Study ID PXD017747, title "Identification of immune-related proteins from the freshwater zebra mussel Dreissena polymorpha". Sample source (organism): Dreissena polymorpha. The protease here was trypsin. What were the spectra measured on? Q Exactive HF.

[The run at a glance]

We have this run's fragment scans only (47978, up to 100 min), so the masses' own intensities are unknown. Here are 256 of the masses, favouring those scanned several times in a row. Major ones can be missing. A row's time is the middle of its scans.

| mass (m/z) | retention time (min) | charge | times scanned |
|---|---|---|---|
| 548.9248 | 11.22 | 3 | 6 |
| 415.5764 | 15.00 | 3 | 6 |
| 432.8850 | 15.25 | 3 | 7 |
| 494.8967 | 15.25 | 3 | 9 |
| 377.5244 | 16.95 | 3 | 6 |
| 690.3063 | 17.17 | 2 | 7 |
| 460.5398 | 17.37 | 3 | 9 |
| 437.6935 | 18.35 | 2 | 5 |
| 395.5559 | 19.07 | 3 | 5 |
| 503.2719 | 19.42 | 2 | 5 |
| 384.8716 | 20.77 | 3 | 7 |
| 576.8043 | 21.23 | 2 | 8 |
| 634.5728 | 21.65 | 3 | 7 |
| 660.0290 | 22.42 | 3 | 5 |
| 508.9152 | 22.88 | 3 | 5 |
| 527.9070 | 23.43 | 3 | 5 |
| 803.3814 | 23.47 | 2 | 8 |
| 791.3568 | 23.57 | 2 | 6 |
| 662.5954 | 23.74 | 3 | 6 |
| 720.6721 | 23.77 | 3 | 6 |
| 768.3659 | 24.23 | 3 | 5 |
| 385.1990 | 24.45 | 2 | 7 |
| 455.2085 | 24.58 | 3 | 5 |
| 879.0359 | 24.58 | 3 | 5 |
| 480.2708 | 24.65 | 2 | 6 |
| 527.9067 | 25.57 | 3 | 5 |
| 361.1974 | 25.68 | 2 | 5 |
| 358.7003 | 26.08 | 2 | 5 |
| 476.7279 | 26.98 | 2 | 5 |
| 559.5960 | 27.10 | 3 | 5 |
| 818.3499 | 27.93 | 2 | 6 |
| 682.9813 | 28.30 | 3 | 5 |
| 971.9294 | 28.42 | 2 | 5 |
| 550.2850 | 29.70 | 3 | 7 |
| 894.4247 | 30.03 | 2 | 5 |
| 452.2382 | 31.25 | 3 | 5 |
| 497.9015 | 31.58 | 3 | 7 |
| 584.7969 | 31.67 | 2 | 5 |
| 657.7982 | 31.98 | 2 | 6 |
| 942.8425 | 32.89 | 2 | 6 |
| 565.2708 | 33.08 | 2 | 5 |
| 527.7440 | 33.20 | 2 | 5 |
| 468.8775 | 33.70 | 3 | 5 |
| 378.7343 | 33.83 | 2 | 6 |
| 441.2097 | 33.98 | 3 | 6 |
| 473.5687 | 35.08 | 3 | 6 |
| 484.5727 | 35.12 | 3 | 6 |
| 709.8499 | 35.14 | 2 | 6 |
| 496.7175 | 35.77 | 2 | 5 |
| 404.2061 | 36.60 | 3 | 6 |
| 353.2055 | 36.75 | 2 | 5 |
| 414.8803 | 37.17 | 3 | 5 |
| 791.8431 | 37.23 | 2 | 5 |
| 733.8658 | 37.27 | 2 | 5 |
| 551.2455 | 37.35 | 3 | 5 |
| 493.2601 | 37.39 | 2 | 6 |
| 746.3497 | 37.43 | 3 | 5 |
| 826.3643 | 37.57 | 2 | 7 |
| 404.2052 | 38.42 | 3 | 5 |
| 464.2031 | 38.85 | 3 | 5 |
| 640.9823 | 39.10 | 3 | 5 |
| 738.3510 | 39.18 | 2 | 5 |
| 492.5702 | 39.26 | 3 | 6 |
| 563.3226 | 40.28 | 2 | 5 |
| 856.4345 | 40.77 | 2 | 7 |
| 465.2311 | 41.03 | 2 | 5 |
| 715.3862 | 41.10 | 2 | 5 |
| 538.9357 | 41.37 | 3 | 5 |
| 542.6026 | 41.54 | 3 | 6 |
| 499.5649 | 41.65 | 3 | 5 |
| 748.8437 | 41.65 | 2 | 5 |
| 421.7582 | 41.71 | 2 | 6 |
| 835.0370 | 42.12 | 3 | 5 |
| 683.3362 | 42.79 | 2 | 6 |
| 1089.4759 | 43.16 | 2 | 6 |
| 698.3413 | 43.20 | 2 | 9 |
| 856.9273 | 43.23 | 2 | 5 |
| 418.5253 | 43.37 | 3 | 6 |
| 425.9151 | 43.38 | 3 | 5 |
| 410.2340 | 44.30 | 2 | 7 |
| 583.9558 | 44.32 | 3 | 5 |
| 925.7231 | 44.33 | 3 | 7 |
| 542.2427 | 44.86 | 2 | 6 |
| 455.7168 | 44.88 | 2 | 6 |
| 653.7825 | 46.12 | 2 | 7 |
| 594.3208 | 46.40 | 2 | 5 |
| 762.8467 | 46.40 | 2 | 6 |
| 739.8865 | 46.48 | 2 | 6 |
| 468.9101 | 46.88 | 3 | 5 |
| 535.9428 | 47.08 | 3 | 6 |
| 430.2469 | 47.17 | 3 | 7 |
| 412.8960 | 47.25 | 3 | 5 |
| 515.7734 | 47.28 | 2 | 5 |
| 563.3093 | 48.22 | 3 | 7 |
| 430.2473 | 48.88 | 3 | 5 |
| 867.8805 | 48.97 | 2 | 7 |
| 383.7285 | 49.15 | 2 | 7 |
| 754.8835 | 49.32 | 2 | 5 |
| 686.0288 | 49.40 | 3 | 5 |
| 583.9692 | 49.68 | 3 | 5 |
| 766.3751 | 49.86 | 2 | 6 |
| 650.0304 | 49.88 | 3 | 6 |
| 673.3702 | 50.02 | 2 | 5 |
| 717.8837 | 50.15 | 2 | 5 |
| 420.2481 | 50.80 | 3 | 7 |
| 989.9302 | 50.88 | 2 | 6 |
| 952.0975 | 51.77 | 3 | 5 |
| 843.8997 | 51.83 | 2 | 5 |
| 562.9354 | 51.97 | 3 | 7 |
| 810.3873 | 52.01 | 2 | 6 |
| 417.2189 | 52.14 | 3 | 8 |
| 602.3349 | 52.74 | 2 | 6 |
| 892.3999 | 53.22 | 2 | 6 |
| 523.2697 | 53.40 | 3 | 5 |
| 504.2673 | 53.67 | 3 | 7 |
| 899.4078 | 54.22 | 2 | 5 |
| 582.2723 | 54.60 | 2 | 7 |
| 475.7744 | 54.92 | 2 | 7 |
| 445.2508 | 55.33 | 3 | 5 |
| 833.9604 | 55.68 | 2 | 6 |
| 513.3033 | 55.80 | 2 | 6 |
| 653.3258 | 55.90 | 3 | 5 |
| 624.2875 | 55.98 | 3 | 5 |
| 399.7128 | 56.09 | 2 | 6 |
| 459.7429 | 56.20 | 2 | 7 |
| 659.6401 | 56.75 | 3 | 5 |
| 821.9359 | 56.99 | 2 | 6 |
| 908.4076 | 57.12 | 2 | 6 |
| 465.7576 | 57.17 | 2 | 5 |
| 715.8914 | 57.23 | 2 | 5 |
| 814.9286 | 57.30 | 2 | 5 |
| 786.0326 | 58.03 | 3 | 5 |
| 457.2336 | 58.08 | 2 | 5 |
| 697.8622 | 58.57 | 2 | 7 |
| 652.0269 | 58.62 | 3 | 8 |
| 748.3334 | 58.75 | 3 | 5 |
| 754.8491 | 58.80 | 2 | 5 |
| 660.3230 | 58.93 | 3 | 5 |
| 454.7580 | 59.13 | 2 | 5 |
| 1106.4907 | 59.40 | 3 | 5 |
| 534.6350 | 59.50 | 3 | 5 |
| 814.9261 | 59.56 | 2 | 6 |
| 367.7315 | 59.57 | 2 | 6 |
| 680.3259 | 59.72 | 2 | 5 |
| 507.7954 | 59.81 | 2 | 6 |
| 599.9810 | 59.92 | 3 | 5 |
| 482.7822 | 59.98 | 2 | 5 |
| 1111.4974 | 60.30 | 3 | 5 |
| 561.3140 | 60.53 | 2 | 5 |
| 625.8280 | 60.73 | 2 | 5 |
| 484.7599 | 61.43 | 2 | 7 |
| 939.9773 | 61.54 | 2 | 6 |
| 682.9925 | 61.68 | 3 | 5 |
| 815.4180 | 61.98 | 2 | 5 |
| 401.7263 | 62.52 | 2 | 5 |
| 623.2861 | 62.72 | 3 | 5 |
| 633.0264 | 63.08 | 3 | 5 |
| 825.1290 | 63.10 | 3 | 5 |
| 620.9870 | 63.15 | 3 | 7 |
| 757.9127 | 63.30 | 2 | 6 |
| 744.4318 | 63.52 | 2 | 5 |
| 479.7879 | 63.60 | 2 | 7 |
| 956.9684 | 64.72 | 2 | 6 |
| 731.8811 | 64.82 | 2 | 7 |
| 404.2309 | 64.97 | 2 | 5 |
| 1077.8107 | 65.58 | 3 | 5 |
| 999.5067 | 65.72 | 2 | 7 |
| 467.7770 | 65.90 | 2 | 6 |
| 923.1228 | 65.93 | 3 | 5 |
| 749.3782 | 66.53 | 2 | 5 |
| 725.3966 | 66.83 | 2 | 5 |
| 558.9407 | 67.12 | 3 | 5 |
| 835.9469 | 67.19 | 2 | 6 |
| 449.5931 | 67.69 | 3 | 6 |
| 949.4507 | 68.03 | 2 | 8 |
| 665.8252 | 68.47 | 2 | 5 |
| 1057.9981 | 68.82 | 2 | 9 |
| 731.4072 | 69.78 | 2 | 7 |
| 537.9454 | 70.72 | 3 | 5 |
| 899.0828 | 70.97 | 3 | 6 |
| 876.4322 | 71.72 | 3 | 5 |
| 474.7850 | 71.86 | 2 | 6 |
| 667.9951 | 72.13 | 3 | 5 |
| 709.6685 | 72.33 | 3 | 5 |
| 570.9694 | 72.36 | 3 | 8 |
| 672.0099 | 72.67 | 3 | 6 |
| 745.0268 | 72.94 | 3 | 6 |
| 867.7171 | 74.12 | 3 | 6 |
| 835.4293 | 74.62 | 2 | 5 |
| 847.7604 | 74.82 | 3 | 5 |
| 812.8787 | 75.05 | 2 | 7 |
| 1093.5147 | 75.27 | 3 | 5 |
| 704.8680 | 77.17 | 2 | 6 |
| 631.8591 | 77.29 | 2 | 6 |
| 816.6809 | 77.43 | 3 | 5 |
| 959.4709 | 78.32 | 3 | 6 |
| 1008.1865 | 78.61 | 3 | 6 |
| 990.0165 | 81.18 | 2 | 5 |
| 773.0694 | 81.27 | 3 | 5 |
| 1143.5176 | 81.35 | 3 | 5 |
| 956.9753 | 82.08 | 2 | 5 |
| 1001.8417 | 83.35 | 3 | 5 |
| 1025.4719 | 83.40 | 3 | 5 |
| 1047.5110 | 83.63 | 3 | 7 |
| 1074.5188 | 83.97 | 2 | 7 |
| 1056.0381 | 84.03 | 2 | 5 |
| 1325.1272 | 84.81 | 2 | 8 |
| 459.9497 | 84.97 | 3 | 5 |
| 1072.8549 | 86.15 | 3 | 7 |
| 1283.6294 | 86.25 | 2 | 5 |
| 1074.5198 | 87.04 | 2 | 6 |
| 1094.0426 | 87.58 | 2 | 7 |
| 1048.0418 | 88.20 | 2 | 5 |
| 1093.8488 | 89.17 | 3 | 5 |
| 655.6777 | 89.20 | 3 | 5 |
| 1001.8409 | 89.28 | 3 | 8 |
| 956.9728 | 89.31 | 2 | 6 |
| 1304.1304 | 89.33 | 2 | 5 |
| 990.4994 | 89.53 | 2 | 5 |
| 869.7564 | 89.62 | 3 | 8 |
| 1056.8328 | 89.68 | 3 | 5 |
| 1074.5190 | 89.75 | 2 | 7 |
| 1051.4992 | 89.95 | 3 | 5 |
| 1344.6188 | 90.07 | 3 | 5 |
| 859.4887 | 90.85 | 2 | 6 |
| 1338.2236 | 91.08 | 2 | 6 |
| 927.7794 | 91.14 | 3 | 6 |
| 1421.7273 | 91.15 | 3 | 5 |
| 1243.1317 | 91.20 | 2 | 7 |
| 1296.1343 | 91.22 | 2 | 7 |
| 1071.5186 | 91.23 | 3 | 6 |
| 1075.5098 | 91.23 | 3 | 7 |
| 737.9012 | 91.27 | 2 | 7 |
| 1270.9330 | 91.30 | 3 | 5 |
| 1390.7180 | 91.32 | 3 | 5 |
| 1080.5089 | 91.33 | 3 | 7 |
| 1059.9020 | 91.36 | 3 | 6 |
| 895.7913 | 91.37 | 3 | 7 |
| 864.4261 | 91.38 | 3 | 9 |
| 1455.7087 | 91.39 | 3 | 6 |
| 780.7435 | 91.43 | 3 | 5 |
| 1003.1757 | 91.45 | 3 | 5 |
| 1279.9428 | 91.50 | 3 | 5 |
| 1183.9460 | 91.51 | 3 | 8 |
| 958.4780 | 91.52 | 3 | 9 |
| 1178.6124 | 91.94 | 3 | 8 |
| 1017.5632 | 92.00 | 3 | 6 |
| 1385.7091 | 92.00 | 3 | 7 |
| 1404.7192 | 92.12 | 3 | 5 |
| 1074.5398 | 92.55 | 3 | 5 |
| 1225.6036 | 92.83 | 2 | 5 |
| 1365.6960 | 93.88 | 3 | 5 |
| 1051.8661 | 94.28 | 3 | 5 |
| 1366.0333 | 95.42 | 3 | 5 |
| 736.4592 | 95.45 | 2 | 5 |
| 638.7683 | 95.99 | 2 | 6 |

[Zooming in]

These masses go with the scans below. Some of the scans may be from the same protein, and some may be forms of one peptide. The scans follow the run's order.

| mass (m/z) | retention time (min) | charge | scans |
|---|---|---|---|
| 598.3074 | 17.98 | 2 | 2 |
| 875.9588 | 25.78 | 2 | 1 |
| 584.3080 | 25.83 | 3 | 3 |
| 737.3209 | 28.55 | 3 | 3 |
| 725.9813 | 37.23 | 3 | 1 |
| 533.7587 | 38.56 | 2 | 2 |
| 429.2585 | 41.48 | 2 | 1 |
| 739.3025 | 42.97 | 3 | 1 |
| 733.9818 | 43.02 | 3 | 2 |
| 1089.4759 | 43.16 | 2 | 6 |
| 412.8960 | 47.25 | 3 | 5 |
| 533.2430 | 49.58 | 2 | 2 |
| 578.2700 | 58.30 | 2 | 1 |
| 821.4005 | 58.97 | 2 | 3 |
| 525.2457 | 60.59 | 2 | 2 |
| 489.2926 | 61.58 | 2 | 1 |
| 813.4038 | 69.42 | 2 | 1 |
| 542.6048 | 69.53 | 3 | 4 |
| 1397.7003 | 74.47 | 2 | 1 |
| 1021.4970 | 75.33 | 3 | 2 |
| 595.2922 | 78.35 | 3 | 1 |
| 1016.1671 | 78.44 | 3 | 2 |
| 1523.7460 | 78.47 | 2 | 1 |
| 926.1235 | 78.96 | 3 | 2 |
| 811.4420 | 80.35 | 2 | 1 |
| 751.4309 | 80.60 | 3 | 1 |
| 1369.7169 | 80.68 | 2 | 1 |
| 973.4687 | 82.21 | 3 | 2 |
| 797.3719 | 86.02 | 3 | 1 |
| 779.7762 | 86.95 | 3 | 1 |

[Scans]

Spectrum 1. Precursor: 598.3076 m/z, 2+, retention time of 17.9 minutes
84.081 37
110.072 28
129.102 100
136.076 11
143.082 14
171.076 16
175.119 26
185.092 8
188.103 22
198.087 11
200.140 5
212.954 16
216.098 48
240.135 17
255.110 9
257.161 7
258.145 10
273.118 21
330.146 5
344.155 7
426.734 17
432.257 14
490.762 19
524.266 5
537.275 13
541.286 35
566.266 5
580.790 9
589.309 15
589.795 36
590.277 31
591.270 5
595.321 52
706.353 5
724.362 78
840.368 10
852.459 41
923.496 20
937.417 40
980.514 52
Peptide call: NTGAKEYASVR 0.99
Source protein: Uncharacterized protein (DPMN_108715, A0A9D4K9F4)
Peak labels:
ion	m/z
y6	724.36
y5	595.32
y9	980.51
b2	216.10
y7	852.46
imm K-NH3	84.08
precursor-NH3^2	589.80
y10^2	541.29
y1	175.12
a2	188.10
b3	273.12
y8	923.50
y9^2	490.76
y7^2	426.73
int. KE-H2O	240.14
y4	432.26
b2-H2O	198.09
imm Y	136.08
int. KE	258.15
b3-H2O	255.11
y2-NH3	257.16
b4	344.16
int. AK	200.14
y6-H2O	706.35

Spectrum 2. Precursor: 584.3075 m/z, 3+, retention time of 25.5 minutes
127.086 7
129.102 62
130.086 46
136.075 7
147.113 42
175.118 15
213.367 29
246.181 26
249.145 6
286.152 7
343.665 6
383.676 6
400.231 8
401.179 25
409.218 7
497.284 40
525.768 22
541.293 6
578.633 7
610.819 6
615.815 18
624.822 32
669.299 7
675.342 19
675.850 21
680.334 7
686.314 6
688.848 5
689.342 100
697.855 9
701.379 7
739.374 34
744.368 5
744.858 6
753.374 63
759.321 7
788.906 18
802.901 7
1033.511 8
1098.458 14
Peptide call: ERDERPPVAPTEQVK 0.99
Source protein: Uncharacterized protein (DPMN_108715, A0A9D4K9F4)
Peak labels:
ion	m/z
b12^2	689.34
b13^2	753.37
y1-H2O	129.10
y1-NH3	130.09
y1	147.11
b11^2	624.82
y2	246.18
b3	401.18
b9^2	525.77
b11-H2O^2	615.82
b9-NH3	1033.51
precursor-NH3^3	578.63
y6	701.38
b5-NH3	669.30
b2	286.15
b12-H2O^2	680.33
b14^2	802.90
b13-NH3^2	744.86
y14^3	541.29
b6-NH3^2	383.68
b5^2	343.67
b5	686.31
b13-H2O^2	744.37

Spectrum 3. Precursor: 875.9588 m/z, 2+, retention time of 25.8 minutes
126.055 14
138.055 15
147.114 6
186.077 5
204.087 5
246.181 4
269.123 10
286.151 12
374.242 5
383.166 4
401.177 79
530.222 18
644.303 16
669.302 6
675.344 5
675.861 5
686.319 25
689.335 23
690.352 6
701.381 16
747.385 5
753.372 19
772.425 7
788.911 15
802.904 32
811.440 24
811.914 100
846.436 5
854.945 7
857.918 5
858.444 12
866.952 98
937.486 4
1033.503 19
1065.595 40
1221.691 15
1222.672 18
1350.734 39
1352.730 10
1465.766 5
The same neutral mass as scan 2, at another charge and at about the same time. Recurring here: that scan's b3, b5, b12^2, b13^2, b14^2, y1, y2 and y6.
Peptide call: ERDERPPVAPTEQVK 0.99
Source protein: Uncharacterized protein (DPMN_108715, A0A9D4K9F4)
Peak labels:
ion	m/z
precursor-H2O^2	866.95
b3	401.18
y10	1065.60
y12	1350.73
b14^2	802.90
b5	686.32
y14^2	811.44
b12^2	689.34
b9-NH3	1033.50
b13^2	753.37
b4	530.22
y6	701.38
y11	1221.69
b2	286.15
b2-NH3	269.12
y7	772.43
b5-NH3	669.30
y1	147.11
y12^2	675.86
y13	1465.77
y3	374.24
b3-H2O	383.17
y2	246.18

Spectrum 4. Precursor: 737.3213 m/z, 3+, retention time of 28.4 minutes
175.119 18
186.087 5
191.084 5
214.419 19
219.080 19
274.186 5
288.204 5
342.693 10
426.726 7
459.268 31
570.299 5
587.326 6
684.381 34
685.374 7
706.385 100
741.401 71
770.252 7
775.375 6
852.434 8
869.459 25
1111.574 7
Peptide call: M(+15.99)AMSADM(+15.99)AGGSGGGQQGPQGQVR 0.50 or M(+15.99)AM(+15.99)SADMAGGSGGGQQGPQGQVR 0.35 or MAM(+15.99)SADM(+15.99)AGGSGGGQQGPQGQVR 0.05
These differ only in where the modification sits.
Source protein: Uncharacterized protein (DPMN_108715, A0A9D4K9F4)
Peak labels for the leading candidate:
ion	m/z
y7	741.40
y6	684.38
y4	459.27
y8	869.46
b2	219.08
y1	175.12
y6^2	342.69
y8-NH3	852.43
b7	770.25
y5	587.33
y5-NH3	570.30
int. GQ	186.09
y2	274.19
a2	191.08

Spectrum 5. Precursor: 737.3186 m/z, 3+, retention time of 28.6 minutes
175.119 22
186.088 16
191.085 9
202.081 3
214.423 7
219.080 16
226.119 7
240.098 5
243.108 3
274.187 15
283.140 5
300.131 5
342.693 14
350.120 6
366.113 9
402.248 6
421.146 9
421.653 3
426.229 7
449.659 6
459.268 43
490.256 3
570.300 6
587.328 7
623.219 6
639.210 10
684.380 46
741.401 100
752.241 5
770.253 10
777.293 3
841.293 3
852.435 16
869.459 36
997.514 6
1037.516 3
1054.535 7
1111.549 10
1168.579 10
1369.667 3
Peptide call: M(+15.99)AMSADM(+15.99)AGGSGGGQQGPQGQVR 0.60 or M(+15.99)AM(+15.99)SADMAGGSGGGQQGPQGQVR 0.35
These differ only in where the modification sits.
Source protein: Uncharacterized protein (DPMN_108715, A0A9D4K9F4)
Peak labels for the leading candidate:
ion	m/z
y7	741.40
y6	684.38
y4	459.27
y8	869.46
y1	175.12
y8-NH3	852.44
int. GQ	186.09
b2	219.08
y2	274.19
y6^2	342.69
y12	1168.58
y11	1111.55
b7	770.25
a2	191.09
y5	587.33
y10	1054.54
int. PQ	226.12
y5-NH3	570.30
b6	623.22
y3	402.25
b3	350.12
y9	997.51
int. QGP	283.14
int. GGGQ	300.13
b7-H2O	752.24
y15	1369.67
int. GGQ	243.11
b8-CH4SO	777.29
y10-NH3	1037.52
int. GGS	202.08
b8	841.29

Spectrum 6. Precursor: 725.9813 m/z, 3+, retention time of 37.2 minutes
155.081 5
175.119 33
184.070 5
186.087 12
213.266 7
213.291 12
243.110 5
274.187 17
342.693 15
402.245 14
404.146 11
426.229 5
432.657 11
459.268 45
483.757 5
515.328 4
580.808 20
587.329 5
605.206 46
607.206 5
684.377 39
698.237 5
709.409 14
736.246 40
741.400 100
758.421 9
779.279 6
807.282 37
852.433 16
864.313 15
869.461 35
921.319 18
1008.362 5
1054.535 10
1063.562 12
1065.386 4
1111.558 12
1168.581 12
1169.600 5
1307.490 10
Peptide call: M(+15.99)AMS(-18.01)ADMAGGSGGGQQGPQGQVR 0.40 or M(+15.99)AMSAD(-18.01)MAGGSGGGQQGPQGQVR 0.35 or MAM(+15.99)S(-18.01)ADMAGGSGGGQQGPQGQVR 0.05
These differ only in where the modification sits.
Source protein: Uncharacterized protein (DPMN_108715, A0A9D4K9F4)
Peak labels for the leading candidate:
ion	m/z
y7	741.40
b6	605.21
y4	459.27
b7	736.25
y6	684.38
b8	807.28
y8	869.46
y1	175.12
b10	921.32
y2	274.19
y8-NH3	852.43
y6^2	342.69
b9	864.31
y3	402.25
int. GQ	186.09
y11	1111.56
y12	1168.58
y10	1054.54
b15	1307.49
y5	587.33
int. GGQ	243.11
b11	1008.36
b2-CH4SO	155.08
b12	1065.39

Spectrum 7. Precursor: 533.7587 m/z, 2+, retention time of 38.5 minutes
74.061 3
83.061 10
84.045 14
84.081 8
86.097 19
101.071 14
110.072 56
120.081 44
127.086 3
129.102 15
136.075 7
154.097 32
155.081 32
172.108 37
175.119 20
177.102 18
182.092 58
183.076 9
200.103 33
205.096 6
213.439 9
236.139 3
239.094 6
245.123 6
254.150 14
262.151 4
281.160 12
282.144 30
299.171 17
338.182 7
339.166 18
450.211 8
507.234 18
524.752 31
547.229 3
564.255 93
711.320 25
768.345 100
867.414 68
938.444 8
Peptide call: QAVGFGGGMSR 0.99
Source protein: Uncharacterized protein (DPMN_108715, A0A9D4K9F4)
Peak labels:
ion	m/z
y8	768.35
y6	564.26
y9	867.41
b2-H2O	182.09
imm F	120.08
a2	172.11
b2	200.10
precursor-H2O^2	524.75
b3-NH3	282.14
y7	711.32
y1	175.12
y5	507.23
b4-NH3	339.17
int. GF-CO	177.10
b3	299.17
imm Q-NH3	84.05
a1	101.07
b3-H2O	281.16
b2-NH3	183.08
y10	938.44
y4	450.21
b4-H2O	338.18
y2-NH3	245.12
int. GF	205.10
y2	262.15
y6-NH3	547.23

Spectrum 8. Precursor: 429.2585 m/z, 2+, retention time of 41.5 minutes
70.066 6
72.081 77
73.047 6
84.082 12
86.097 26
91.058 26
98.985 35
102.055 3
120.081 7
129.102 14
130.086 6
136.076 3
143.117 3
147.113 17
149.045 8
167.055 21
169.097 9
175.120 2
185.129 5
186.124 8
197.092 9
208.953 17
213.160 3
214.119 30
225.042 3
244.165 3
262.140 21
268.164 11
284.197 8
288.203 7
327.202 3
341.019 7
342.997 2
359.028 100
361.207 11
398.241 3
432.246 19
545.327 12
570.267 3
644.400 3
Peptide call: VNVLAVDK 0.99
Source protein: Uncharacterized protein (DPMN_108715, A0A9D4K9F4)
Peak labels:
ion	m/z
imm V	72.08
b2	214.12
imm L/I	86.10
y2	262.14
y4	432.25
y1	147.11
y1-H2O	129.10
imm K-NH3	84.08
y5	545.33
y3	361.21
b2-NH3	197.09
int. VLA	284.20
a2	186.12
y1-NH3	130.09
int. LA	185.13
int. NVL	327.20
y6	644.40
int. NVLA	398.24
int. VL	213.16

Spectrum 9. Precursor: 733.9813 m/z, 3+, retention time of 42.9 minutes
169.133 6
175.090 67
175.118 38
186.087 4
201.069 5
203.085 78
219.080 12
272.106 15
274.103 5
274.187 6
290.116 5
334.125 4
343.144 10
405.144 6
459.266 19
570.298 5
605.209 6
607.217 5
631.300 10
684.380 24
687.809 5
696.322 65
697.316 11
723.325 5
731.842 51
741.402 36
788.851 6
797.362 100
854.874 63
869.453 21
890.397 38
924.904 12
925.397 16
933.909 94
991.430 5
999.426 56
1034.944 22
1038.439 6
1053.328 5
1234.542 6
Peptide call: no peptide assigned

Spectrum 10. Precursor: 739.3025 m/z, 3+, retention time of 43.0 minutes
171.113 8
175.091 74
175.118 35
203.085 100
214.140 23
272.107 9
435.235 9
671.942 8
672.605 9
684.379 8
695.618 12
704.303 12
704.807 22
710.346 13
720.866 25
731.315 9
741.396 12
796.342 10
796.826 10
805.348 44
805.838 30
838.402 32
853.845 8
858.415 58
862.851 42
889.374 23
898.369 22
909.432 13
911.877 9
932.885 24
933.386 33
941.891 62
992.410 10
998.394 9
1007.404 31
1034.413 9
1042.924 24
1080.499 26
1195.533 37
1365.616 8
Peptide call: none found

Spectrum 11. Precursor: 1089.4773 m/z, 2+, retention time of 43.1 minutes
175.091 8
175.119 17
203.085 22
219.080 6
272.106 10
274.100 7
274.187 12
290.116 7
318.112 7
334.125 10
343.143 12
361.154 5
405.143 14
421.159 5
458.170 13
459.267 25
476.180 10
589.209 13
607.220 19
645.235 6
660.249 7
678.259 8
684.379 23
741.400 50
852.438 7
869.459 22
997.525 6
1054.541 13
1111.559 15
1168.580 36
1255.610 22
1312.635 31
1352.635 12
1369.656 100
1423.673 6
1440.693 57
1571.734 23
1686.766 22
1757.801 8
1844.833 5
Peptide call: MAMSADMAGGSGGGQQGPQGQVR 0.99
Source protein: Uncharacterized protein (DPMN_108715, A0A9D4K9F4)
Peak labels:
ion	m/z
y15	1369.66
y16	1440.69
y7	741.40
y12	1168.58
y14	1312.64
y4	459.27
y17	1571.73
y6	684.38
b2	203.09
y8	869.46
y13	1255.61
y18	1686.77
b6	607.22
y1	175.12
y11	1111.56
int. MSAD	405.14
b6-H2O	589.21
y10	1054.54
y2	274.19
y15-NH3	1352.64
b3	334.13
int. AMS-H2O	272.11
a2	175.09
y19	1757.80
int. ADM	318.11
int. AMS	290.12
y8-NH3	852.44
int. MS	219.08
y16-NH3	1423.67
y9	997.53
y20	1844.83
int. AMSA	361.15
b4	421.16

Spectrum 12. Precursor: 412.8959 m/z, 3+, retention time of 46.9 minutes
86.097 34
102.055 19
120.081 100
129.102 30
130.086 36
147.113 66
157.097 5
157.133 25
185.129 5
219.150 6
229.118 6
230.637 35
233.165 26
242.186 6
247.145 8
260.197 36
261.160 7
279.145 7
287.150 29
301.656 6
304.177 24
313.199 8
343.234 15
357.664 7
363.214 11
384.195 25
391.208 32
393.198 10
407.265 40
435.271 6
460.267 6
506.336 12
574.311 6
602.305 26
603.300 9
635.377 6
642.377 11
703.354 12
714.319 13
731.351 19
Peptide call: FRSPNEVFLK 0.99
Source protein: Uncharacterized protein (DPMN_108715, A0A9D4K9F4)
Peak labels:
ion	m/z
imm F	120.08
y1	147.11
y3	407.27
y1-NH3	130.09
y2	260.20
imm L/I	86.10
b3	391.21
y1-H2O	129.10
b2-NH3	287.15
int. FL-CO	233.17
b5	602.31
b2	304.18
imm E	102.06
b6	731.35
b6-NH3	714.32
y4	506.34
a6	703.35
a3	363.21
int. VF	247.15
int. FL	261.16
b6-NH3^2	357.66
b5^2	301.66
y5	635.38
int. VF-CO	219.15
y2-H2O	242.19
int. EV	229.12
a5	574.31

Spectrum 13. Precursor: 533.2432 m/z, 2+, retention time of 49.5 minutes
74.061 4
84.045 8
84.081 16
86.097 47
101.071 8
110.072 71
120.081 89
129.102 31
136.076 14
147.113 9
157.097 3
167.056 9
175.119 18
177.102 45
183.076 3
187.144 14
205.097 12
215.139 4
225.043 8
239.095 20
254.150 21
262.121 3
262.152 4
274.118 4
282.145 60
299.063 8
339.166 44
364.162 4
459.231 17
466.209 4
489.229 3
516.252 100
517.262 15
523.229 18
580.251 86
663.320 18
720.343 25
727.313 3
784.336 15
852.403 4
Peptide call: (-17.03)-QAVGFGGGM(+15.99)SR 0.99
Source protein: Uncharacterized protein (DPMN_108715, A0A9D4K9F4)
Peak labels:
ion	m/z
y6-CH4SO	516.25
imm F	120.08
y6	580.25
b3	282.15
int. GF-CO	177.10
b4	339.17
int. VG-CO	129.10
y8-CH4SO	720.34
a3	254.15
y7-CH4SO	663.32
y5	523.23
y1	175.12
y5-CH4SO	459.23
y8	784.34
int. GF	205.10
imm Q	101.07
a1	84.05
y2	262.15
y4	466.21
y7^2	364.16
y5^2	262.12
b2	183.08
y7	727.31
int. VG	157.10

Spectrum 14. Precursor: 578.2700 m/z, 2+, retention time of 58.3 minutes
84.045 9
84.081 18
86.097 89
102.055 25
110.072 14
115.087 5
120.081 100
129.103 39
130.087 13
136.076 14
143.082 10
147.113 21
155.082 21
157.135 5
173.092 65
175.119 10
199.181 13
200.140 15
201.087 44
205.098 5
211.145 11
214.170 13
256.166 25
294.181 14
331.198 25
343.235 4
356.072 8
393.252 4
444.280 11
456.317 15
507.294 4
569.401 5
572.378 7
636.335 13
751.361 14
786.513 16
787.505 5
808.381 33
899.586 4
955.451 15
Peptide call: AEFGN(+0.98)ENVFK 0.98
Source protein: Uncharacterized protein (DPMN_108715, A0A9D4K9F4)
Peak labels:
ion	m/z
imm F	120.08
a2	173.09
b2	201.09
y1-H2O	129.10
y7	808.38
imm E	102.06
y1	147.11
imm K-NH3	84.08
y8	955.45
y6	751.36
y2	294.18
y1-NH3	130.09
y5	636.34
imm E-H2O	84.05
int. FG	205.10
y3	393.25
y4	507.29

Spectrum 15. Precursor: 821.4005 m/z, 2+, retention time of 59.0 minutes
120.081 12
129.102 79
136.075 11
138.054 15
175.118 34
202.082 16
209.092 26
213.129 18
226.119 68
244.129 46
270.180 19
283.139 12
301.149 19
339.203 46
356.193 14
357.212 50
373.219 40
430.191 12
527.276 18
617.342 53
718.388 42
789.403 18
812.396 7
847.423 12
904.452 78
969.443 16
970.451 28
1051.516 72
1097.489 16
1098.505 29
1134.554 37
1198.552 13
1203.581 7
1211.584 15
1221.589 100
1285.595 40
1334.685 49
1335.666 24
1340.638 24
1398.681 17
Peptide call: DKLSM(+15.99)FGETPFPTR 0.99
Source protein: Uncharacterized protein (DPMN_108715, A0A9D4K9F4)
Peak labels:
ion	m/z
y11-CH4SO	1221.59
y8	904.45
y9	1051.52
b2-H2O	226.12
y5	617.34
b3	357.21
b2	244.13
b3-H2O	339.20
y6	718.39
y3	373.22
y11	1285.60
y10-CH4SO	1134.55
y1	175.12
precursor-CH4SO^2	789.40
y12	1398.68
y3-NH3	356.19
y10	1198.55
imm F	120.08
y7	847.42
precursor-H2O^2	812.40

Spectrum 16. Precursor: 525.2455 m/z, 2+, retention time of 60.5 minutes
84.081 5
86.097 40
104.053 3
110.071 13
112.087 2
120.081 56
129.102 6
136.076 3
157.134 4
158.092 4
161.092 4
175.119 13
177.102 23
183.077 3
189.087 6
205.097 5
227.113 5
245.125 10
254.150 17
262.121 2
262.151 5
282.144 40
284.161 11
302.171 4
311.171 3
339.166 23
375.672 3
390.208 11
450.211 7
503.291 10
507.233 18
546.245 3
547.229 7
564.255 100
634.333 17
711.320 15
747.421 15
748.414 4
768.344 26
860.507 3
Compared with scan 13, the neutral mass is about 16.00 Da lighter. Recurring here: scan 13's b2, b3, b4, y1 and y2. Moved by the same mass: that scan's y4 to 450.21, y5 to 507.23, y6 to 564.26, y7 to 711.32, y8 to 768.34.
Peptide call: (-17.03)-QAVGFGGGMSR 0.99
Source protein: Uncharacterized protein (DPMN_108715, A0A9D4K9F4)
Peak labels:
ion	m/z
y6	564.26
imm F	120.08
b3	282.14
y8	768.34
int. GF-CO	177.10
b4	339.17
y5	507.23
a3	254.15
y7	711.32
y1	175.12
y2-NH3	245.13
y6-NH3	547.23
y4	450.21
y2	262.15
int. GF	205.10
y1-NH3	158.09
b2	183.08
a4	311.17
imm M	104.05
y8-H2O^2	375.67
y6-H2O	546.25
imm R-NH3	112.09

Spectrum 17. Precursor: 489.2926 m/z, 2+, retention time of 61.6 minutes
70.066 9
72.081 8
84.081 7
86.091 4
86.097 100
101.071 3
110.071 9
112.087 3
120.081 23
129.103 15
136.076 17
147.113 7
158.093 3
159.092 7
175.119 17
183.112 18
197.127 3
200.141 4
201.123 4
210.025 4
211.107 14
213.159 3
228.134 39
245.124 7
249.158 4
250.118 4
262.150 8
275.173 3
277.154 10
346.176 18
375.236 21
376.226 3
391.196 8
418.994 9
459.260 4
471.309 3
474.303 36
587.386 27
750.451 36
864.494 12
Peptide call: LNYLVLSR 0.99
Source protein: Uncharacterized protein (DPMN_108715, A0A9D4K9F4)
Peak labels:
ion	m/z
imm L/I	86.10
b2	228.13
y4	474.30
y6	750.45
y5	587.39
y3	375.24
int. LS-H2O	183.11
y1	175.12
imm Y	136.08
b2-NH3	211.11
y7	864.49
int. YL	277.15
b3	391.20
y2	262.15
imm V	72.08
y2-NH3	245.12
a2	200.14
int. LS	201.12
int. YL-CO	249.16
int. YLV	376.23
int. LV	213.16
imm R-NH3	112.09
y1-NH3	158.09

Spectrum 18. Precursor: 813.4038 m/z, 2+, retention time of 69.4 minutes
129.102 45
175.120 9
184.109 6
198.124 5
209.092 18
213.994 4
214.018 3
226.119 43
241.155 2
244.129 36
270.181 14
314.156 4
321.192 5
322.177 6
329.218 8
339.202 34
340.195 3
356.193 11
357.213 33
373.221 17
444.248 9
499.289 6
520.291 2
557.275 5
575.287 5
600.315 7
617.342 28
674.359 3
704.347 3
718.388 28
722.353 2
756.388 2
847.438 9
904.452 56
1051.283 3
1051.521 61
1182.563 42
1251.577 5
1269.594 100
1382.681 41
Against scan 15, the neutral mass is about 15.99 Da lighter. Recurring here: scan 15's b3, y1, y3, y5, y6, y7, y8 and y9. Moved by the same mass: that scan's y10 to 1182.56, y11 to 1269.59, y12 to 1382.68.
Peptide call: DKLSMFGETPFPTR 0.99
Source protein: Uncharacterized protein (DPMN_108715, A0A9D4K9F4)
Peak labels:
ion	m/z
y11	1269.59
y9	1051.52
y8	904.45
b2-H2O	226.12
y10	1182.56
y12	1382.68
b2	244.13
b3-H2O	339.20
b3	357.21
y6	718.39
y5	617.34
y3	373.22
y3-NH3	356.19
y1	175.12
y7	847.44
b4	444.25
a3	329.22
y5-NH3	600.32
b5	575.29
b5-H2O	557.28
y11-H2O	1251.58
b6-H2O	704.35
b6	722.35
y4	520.29

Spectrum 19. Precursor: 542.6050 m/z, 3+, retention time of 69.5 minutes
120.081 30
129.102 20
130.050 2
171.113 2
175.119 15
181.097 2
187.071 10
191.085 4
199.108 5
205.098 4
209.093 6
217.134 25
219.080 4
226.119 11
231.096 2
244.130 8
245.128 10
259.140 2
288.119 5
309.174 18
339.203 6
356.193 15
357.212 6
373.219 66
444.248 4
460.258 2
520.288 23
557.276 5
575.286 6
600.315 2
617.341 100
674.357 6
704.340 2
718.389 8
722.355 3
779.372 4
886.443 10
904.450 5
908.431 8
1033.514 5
Same neutral mass as scan 18, in a different charge state and at about the same time. Recurring here: that scan's b5, b6, y1, y3, y4, y5, y6 and y8.
Peptide call: DKLSMFGETPFPTR 0.99
Source protein: Uncharacterized protein (DPMN_108715, A0A9D4K9F4)
Peak labels:
ion	m/z
y5	617.34
y3	373.22
imm F	120.08
int. PF-CO	217.13
y4	520.29
y5^2	309.17
y3-NH3	356.19
y1	175.12
b2-H2O	226.12
int. PF	245.13
int. GE	187.07
y8-H2O	886.44
y6	718.39
b2	244.13
b3-H2O	339.20
b5	575.29
b3	357.21
int. TP	199.11
y9-H2O	1033.51
y8	904.45
int. GET	288.12
b5-H2O	557.28
int. SM	219.08
int. FG	205.10
b7	779.37
int. SM-CO	191.09
b4	444.25
b6	722.36
int. KLSM	460.26
int. TP-CO	171.11
y2-NH3	259.14
b6-H2O	704.34
int. ET	231.10
y5-NH3	600.32
int. TP-H2O	181.10

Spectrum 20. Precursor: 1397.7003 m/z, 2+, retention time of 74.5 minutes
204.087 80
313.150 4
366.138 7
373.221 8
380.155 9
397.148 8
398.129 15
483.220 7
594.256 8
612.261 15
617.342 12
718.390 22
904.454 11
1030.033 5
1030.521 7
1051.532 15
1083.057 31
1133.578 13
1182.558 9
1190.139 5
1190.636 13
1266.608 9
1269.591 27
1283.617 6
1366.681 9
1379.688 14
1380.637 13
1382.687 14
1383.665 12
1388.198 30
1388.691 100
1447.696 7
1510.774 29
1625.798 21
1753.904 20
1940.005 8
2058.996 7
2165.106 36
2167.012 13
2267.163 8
Peptide call: QGNDITPQSVKDKLSMFGETPFPTR picked at isotope +1 0.99
Source protein: Uncharacterized protein (DPMN_108715, A0A9D4K9F4)
Peak labels:
ion	m/z
precursor-NH3^2	1388.69
y19	2165.11
y19^2	1083.06
precursor-H2O^2	1388.20
y13	1510.77
y11	1269.59
y6	718.39
y14	1625.80
y15	1753.90
b6-NH3	612.26
y9	1051.53
b4-NH3	398.13
y12	1382.69
y20^2	1133.58
y21^2 M+1	1190.64
y5	617.34
y8	904.45
b12-NH3	1266.61
y10	1182.56
b4-H2O	397.15
y3	373.22
y17	1940.01
b19-NH3	2059.00
b12	1283.62
y21^2	1190.14
int. PQS	313.15

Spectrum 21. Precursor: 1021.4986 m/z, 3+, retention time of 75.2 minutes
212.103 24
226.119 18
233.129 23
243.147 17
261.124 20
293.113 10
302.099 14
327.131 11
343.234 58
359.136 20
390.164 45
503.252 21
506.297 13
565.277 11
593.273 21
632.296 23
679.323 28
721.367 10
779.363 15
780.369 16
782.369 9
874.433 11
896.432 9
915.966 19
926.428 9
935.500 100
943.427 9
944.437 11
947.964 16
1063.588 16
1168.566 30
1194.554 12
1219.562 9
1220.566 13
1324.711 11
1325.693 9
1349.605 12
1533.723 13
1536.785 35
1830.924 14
Peptide call: KNPYEIEFFPNM(+15.99)PDNFKPGFGAYPVK 0.90
Source protein: Uncharacterized protein (DPMN_108715, A0A9D4K9F4)
Peak labels:
ion	m/z
y9	935.50
y3	343.23
int. PYE	390.16
y14	1536.79
b9	1168.57
int. NP	212.10
b5	632.30
int. PY-CO	233.13
int. PGFGAY	593.27
int. PYEI	503.25
int. PNM(+15.99)	359.14
int. PY	261.12
y17-CH4SO^2	915.97
b2-NH3	226.12
b2	243.15
y17^2	947.96
y10	1063.59
int. PYEIEF	779.36
y17-CH4SO	1830.92
y4	506.30
int. PDN	327.13
y12	1324.71
b7	874.43
int. YE	293.11

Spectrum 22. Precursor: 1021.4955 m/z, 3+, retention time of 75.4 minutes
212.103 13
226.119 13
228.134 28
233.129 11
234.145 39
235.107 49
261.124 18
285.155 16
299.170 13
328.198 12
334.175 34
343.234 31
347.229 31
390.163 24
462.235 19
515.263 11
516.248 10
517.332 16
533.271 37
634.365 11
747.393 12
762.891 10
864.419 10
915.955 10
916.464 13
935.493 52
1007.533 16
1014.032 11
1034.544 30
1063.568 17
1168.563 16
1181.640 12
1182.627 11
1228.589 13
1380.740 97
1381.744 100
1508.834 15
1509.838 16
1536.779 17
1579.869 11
Same precursor as scan 21 and at about the same time. Shared peaks include that scan's b9, y3, y9 and y14.
Peptide call: KNPYEIEFFPNM(+15.99)PDNFKPGFGAYPVK 0.60
Source protein: Uncharacterized protein (DPMN_108715, A0A9D4K9F4), if the peptide is right
Peak labels:
ion	m/z
y9	935.49
y3	343.23
y14	1536.78
b9	1168.56
b2-NH3	226.12
Likely also present: SFVQAKPYIFIDDAVISK (2+), giving y2 234.15, b2 235.11, b3 334.18, y3 347.23, b4 462.24, y5 517.33, b5 533.27, y9 1007.53, y12 1380.74, y13 1508.83, y14 1579.87

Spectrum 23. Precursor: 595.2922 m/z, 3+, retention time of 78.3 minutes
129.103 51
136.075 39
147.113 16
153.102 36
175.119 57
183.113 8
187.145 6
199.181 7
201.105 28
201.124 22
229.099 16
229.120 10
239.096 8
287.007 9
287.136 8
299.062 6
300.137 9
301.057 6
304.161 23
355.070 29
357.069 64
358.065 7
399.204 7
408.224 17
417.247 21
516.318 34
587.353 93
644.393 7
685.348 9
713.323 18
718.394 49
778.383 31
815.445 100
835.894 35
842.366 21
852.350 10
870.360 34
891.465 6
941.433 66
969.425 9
Peptide call: IDGEAQFSVPMAVIER with a sodium ion in place of a proton (+21.982 Da) (unlocalised) 0.90
Source protein: Uncharacterized protein (DPMN_108715, A0A9D4K9F4)
Peak labels:
ion	m/z
y7	815.45
y5	587.35
a9	941.43
y1	175.12
y6	718.39
y15^2	835.89
b8	870.36
y4	516.32
y14^2	778.38
int. PM-CO	201.11
y2	304.16
a2	201.12
y3	417.25
a8	842.37
y7^2	408.22
int. PM	229.10
b8-H2O	852.35
b2	229.12
int. PMA	300.14
b9	969.43
y2-NH3	287.14
int. VPMA	399.20

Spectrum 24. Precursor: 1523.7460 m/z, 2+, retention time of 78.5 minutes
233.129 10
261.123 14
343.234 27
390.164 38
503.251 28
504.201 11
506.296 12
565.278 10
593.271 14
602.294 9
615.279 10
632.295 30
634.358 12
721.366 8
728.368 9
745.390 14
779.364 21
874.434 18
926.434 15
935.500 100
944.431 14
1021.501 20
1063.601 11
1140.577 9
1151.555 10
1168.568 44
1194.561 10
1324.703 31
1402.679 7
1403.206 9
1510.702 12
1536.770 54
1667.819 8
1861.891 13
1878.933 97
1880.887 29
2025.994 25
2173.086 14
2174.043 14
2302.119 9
Against scan 21, this peptide measures about 16.00 Da lighter. Recurring here: scan 21's b7, b9, y3, y4, y9, y10, y12 and y14.
Peptide call: KNPYEIEFFPNMPDNFKPGFGAYPVK 0.99
Source protein: Uncharacterized protein (DPMN_108715, A0A9D4K9F4)
Peak labels:
ion	m/z
y9	935.50
y17	1878.93
y14	1536.77
b9	1168.57
int. PYE	390.16
y12	1324.70
b5	632.30
int. PYEI	503.25
y3	343.23
y18	2025.99
int. PYEIEF	779.36
b8	1021.50
b7	874.43
int. PGFGAY	593.27
b6	745.39
y19	2173.09
int. PY	261.12
y17-NH3	1861.89
y6	634.36
y4	506.30
b12	1510.70
y10	1063.60
y20^2	1151.56
int. PY-CO	233.13
b5-NH3	615.28
y20	2302.12
int. PDNFK	602.29
a9	1140.58
b6-NH3	728.37
y15	1667.82
y24^2	1402.68

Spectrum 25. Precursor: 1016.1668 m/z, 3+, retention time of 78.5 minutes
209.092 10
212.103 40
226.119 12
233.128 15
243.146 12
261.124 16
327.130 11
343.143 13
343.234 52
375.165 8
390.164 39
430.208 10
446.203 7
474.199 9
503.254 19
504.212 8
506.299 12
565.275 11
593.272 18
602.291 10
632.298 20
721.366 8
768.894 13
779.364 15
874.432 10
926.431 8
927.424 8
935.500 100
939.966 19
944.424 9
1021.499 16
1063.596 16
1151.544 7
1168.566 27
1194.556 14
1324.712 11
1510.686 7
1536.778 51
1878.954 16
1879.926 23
Same neutral mass as scan 24, at another charge and at about the same time. The peaks in common include scan 24's y3, y4, y9, y10, y12, y14, y17 and y20^2.
Peptide call: KNPYEIEFFPNMPDNFKPGFGAYPVK 0.99
Source protein: Uncharacterized protein (DPMN_108715, A0A9D4K9F4)
Peak labels:
ion	m/z
y9	935.50
y3	343.23
y14	1536.78
int. NP	212.10
int. PYE	390.16
b9	1168.57
b5	632.30
b4	503.25
y17^2	939.97
int. PGFGAY	593.27
y17	1878.95
y10	1063.60
b8	1021.50
int. PY	261.12
int. PYEIEF	779.36
int. PY-CO	233.13
int. PNM	343.14
y14^2	768.89
b2-NH3	226.12
b2	243.15
y4	506.30
int. PDN	327.13
y12	1324.71
b7	874.43
int. PGFGA	430.21
int. PDNFK	602.29
int. PDNF	474.20
int. NPY	375.17
int. NPYE	504.21
y20^2	1151.54
b12	1510.69

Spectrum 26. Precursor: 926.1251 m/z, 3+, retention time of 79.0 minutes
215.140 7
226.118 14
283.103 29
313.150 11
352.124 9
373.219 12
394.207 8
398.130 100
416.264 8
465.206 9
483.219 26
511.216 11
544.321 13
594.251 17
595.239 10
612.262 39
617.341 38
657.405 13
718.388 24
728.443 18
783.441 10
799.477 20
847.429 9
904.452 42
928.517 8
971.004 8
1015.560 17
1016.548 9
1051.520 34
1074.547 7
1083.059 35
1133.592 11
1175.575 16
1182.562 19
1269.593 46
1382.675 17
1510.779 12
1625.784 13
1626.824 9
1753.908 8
Relative to scan 19, the neutral mass is about 1150.56 Da heavier. Shared peaks include scan 19's y3, y5, y6 and y8.
Peptide call: (-17.03)-QGNDITPQSVKDKLSMFGETPFPTR 0.99
Source protein: Uncharacterized protein (DPMN_108715, A0A9D4K9F4)
Peak labels:
ion	m/z
b4	398.13
y11	1269.59
y8	904.45
b6	612.26
y5	617.34
y19^2	1083.06
y9	1051.52
b3	283.10
a5	483.22
y6	718.39
y10	1182.56
b6-H2O	594.25
y12	1382.68
int. PQ	226.12
y13	1510.78
y3	373.22
b5	511.22
int. PQS	313.15
b6-NH3	595.24
y7	847.43
y15	1753.91
int. IT	215.14
y19-NH3^2	1074.55

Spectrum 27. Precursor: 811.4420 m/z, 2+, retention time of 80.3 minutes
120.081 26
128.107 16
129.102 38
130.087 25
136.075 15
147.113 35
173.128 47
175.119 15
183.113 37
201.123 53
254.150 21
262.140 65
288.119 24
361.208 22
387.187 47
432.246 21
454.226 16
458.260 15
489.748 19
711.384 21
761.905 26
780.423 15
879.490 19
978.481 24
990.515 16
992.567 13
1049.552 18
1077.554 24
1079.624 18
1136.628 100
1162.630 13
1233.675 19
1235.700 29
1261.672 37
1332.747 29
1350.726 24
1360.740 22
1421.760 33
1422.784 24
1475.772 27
Peptide call: unidentified

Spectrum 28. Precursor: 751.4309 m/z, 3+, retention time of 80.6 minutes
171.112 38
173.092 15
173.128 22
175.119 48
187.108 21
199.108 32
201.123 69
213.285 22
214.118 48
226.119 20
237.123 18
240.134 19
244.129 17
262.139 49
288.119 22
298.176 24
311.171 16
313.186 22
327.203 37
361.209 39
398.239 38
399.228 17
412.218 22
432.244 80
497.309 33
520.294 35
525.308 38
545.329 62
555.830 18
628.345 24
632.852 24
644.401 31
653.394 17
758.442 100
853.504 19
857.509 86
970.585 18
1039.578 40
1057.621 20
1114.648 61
Relative to scan 8, the neutral mass is about 1394.77 Da heavier. Recurring here: scan 8's y2, y3, y4, y5 and y6.
Peptide call: TPVNLKVTADVGSLVNVLAVDK 0.99
Source protein: Uncharacterized protein (DPMN_108715, A0A9D4K9F4)
Peak labels:
ion	m/z
y7	758.44
y8	857.51
y4	432.24
int. VT	201.12
y5	545.33
y11	1114.65
y2	262.14
int. VN	214.12
b10	1039.58
y3	361.21
b5	525.31
a2	171.11
int. NVLA	398.24
b6^2	327.20
b10^2	520.29
a5	497.31
b2	199.11
y6	644.40
b13-H2O^2	632.85
b3	298.18
int. VNV	313.19
int. TAD	288.12
int. VT-CO	173.13
b4	412.22
y10	1057.62
b8	853.50
y9	970.59
y2-H2O	244.13
b6	653.39
int. PVN	311.17
int. TA	173.09

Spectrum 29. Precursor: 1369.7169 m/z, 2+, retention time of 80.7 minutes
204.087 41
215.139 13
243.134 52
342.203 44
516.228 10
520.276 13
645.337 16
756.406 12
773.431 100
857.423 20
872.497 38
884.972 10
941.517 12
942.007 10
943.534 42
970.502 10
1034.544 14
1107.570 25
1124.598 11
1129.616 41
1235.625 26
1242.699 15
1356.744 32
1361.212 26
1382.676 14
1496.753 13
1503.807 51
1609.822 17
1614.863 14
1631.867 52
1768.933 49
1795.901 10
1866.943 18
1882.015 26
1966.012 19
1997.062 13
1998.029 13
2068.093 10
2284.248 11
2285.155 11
Peptide call: LEVLTDADLHQFNLWAVPRPEFK 0.99
Source protein: Uncharacterized protein (DPMN_108715, A0A9D4K9F4)
Peak labels:
ion	m/z
y6	773.43
y13	1631.87
b2	243.13
y12	1503.81
y14	1768.93
b3	342.20
y8	943.53
y9	1129.62
y7	872.50
y11	1356.74
y15	1882.02
b11	1235.63
precursor-NH3^2	1361.21
b10	1107.57
b8	857.42
b17	1966.01
b16	1866.94
b14	1609.82
y10	1242.70
y17^2	1034.54
y13-NH3	1614.86
y4	520.28
y16	1997.06
b13	1496.75
a2	215.14
y15^2	941.52
y6-NH3	756.41
y14^2	884.97
y17	2068.09
b15	1795.90
b9	970.50

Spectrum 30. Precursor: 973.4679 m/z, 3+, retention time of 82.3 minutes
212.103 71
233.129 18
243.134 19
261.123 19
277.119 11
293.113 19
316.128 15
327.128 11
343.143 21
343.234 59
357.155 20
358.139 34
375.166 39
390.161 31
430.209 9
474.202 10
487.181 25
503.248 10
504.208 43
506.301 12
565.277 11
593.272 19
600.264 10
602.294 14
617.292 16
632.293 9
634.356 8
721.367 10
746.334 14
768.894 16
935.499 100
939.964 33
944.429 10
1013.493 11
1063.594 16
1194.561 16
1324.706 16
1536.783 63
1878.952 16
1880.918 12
Compared with scan 24, this peptide measures about 128.10 Da lighter. The peaks in common include that scan's y3, y4, y6, y9, y10, y12 and y14. Moved by the same mass: that scan's b5 to 504.21 (b4 here), b6 to 617.29 (b5 here), b7 to 746.33 (b6 here).
Peptide call: NPYEIEFFPNMPDNFKPGFGAYPVK 0.99
Source protein: Uncharacterized protein (DPMN_108715, A0A9D4K9F4)
Peak labels:
ion	m/z
y9	935.50
b2	212.10
y14	1536.78
y3	343.23
b4	504.21
b3	375.17
b3-NH3	358.14
y17^2	939.96
b4-NH3	487.18
int. PNM	343.14
b3-H2O	357.16
int. PGFGAY	593.27
int. YE	293.11
int. PY	261.12
int. EI	243.13
int. PY-CO	233.13
y14^2	768.89
y10	1063.59
y12	1324.71
b5	617.29
b6	746.33
int. PDNFK	602.29
y4	506.30
int. PDN	327.13
int. EF	277.12
y18^2	1013.49
b5-NH3	600.26
int. PYEI	503.25
int. PDNF	474.20
int. PYEIE	632.29
int. PGFGA	430.21
y6	634.36

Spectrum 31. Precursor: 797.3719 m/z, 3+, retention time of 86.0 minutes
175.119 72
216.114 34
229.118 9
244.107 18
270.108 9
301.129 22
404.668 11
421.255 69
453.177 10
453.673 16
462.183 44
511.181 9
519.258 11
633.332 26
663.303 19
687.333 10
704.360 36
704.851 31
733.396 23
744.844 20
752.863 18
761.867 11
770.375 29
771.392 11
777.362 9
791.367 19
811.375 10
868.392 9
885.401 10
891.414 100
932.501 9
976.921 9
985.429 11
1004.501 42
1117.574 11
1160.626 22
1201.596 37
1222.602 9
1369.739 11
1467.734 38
Peptide call: GWGIIRPWPFAADDAYDVFR plus a calcium ion in place of two protons (+37.947 Da), site not determined 0.40
Source protein: Uncharacterized protein (DPMN_108715, A0A9D4K9F4), if the peptide is right
Peak labels:
ion	m/z
y1	175.12
y3	421.26
y7^2	462.18
b13	1467.73
a2	216.11
y6	770.38
b3	301.13
precursor-H2O^3	791.37
b2	244.11
y7-NH3^2	453.67
y4-NH3	519.26
b17^2	985.43
y7-H2O^2	453.18
b17-NH3^2	976.92
y8-NH3^2	511.18

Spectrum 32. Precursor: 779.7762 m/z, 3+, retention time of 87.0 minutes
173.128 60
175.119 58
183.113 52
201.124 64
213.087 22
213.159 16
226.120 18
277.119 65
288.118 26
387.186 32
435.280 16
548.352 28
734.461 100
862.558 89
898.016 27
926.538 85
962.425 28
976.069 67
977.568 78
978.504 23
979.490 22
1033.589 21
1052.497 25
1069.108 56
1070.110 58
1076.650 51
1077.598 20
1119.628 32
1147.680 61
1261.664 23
Peptide call: unknown

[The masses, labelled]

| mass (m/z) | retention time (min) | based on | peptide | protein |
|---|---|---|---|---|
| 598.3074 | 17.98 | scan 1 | NTGAKEYASVR | Uncharacterized protein (A0A9D4K9F4) |
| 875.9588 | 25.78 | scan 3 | ERDERPPVAPTEQVK | Uncharacterized protein (A0A9D4K9F4) |
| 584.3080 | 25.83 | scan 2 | ERDERPPVAPTEQVK | Uncharacterized protein (A0A9D4K9F4) |
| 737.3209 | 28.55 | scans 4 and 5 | M(+15.99)AMSADM(+15.99)AGGSGGGQQGPQGQVR (site uncertain) | Uncharacterized protein (A0A9D4K9F4) |
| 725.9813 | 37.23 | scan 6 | M(+15.99)AMS(-18.01)ADMAGGSGGGQQGPQGQVR (site uncertain) | Uncharacterized protein (A0A9D4K9F4) |
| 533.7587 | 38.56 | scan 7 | QAVGFGGGMSR | Uncharacterized protein (A0A9D4K9F4) |
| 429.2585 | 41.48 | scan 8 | VNVLAVDK | Uncharacterized protein (A0A9D4K9F4) |
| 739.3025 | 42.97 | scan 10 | unknown | - |
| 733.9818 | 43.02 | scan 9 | unknown | - |
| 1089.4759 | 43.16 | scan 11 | MAMSADMAGGSGGGQQGPQGQVR | Uncharacterized protein (A0A9D4K9F4) |
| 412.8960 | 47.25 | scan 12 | FRSPNEVFLK | Uncharacterized protein (A0A9D4K9F4) |
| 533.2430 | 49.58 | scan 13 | (-17.03)-QAVGFGGGM(+15.99)SR | Uncharacterized protein (A0A9D4K9F4) |
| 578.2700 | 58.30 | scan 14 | AEFGN(+0.98)ENVFK | Uncharacterized protein (A0A9D4K9F4) |
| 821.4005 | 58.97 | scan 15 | DKLSM(+15.99)FGETPFPTR | Uncharacterized protein (A0A9D4K9F4) |
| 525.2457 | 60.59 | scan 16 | (-17.03)-QAVGFGGGMSR | Uncharacterized protein (A0A9D4K9F4) |
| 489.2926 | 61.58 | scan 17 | LNYLVLSR | Uncharacterized protein (A0A9D4K9F4) |
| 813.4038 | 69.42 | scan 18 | DKLSMFGETPFPTR | Uncharacterized protein (A0A9D4K9F4) |
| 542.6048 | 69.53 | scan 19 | DKLSMFGETPFPTR | Uncharacterized protein (A0A9D4K9F4) |
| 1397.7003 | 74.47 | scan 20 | QGNDITPQSVKDKLSMFGETPFPTR picked at isotope +1 | Uncharacterized protein (A0A9D4K9F4) |
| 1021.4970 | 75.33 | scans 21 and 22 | KNPYEIEFFPNM(+15.99)PDNFKPGFGAYPVK | Uncharacterized protein (A0A9D4K9F4) |
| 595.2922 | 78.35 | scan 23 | IDGEAQFSVPMAVIER and a sodium ion in place of a proton (+21.982 Da), position not fixed by the fragments | Uncharacterized protein (A0A9D4K9F4) |
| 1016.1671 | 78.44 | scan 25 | KNPYEIEFFPNMPDNFKPGFGAYPVK | Uncharacterized protein (A0A9D4K9F4) |
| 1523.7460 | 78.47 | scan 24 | KNPYEIEFFPNMPDNFKPGFGAYPVK | Uncharacterized protein (A0A9D4K9F4) |
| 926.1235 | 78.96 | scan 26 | (-17.03)-QGNDITPQSVKDKLSMFGETPFPTR | Uncharacterized protein (A0A9D4K9F4) |
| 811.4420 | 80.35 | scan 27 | unknown | - |
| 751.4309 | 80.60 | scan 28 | TPVNLKVTADVGSLVNVLAVDK | Uncharacterized protein (A0A9D4K9F4) |
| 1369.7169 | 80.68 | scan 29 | LEVLTDADLHQFNLWAVPRPEFK | Uncharacterized protein (A0A9D4K9F4) |
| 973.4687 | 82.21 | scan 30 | NPYEIEFFPNMPDNFKPGFGAYPVK | Uncharacterized protein (A0A9D4K9F4) |
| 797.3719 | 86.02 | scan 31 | GWGIIRPWPFAADDAYDVFR with a calcium ion in place of two protons (+37.947 Da); the site is not settled (only a guess) | Uncharacterized protein (A0A9D4K9F4), if the peptide is right |
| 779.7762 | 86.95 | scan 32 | unknown | - |

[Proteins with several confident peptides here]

- Scans 1, 2, 3, 4, 5, 6, 7, 8, 11, 12, 13, 14, 15, 16, 17, 18, 19, 20, 21, 23, 24, 25, 26, 28, 29 and 30: 15 peptides of Uncharacterized protein (DPMN_108715, A0A9D4K9F4). These scans cover residues 327-342, 377-402, 407-421, 490-499, 504-513, 541-548, 619-640, 647-671, 695-751 and 838-848 of its 1146 residues. Scans 22 and 31 may belong here too.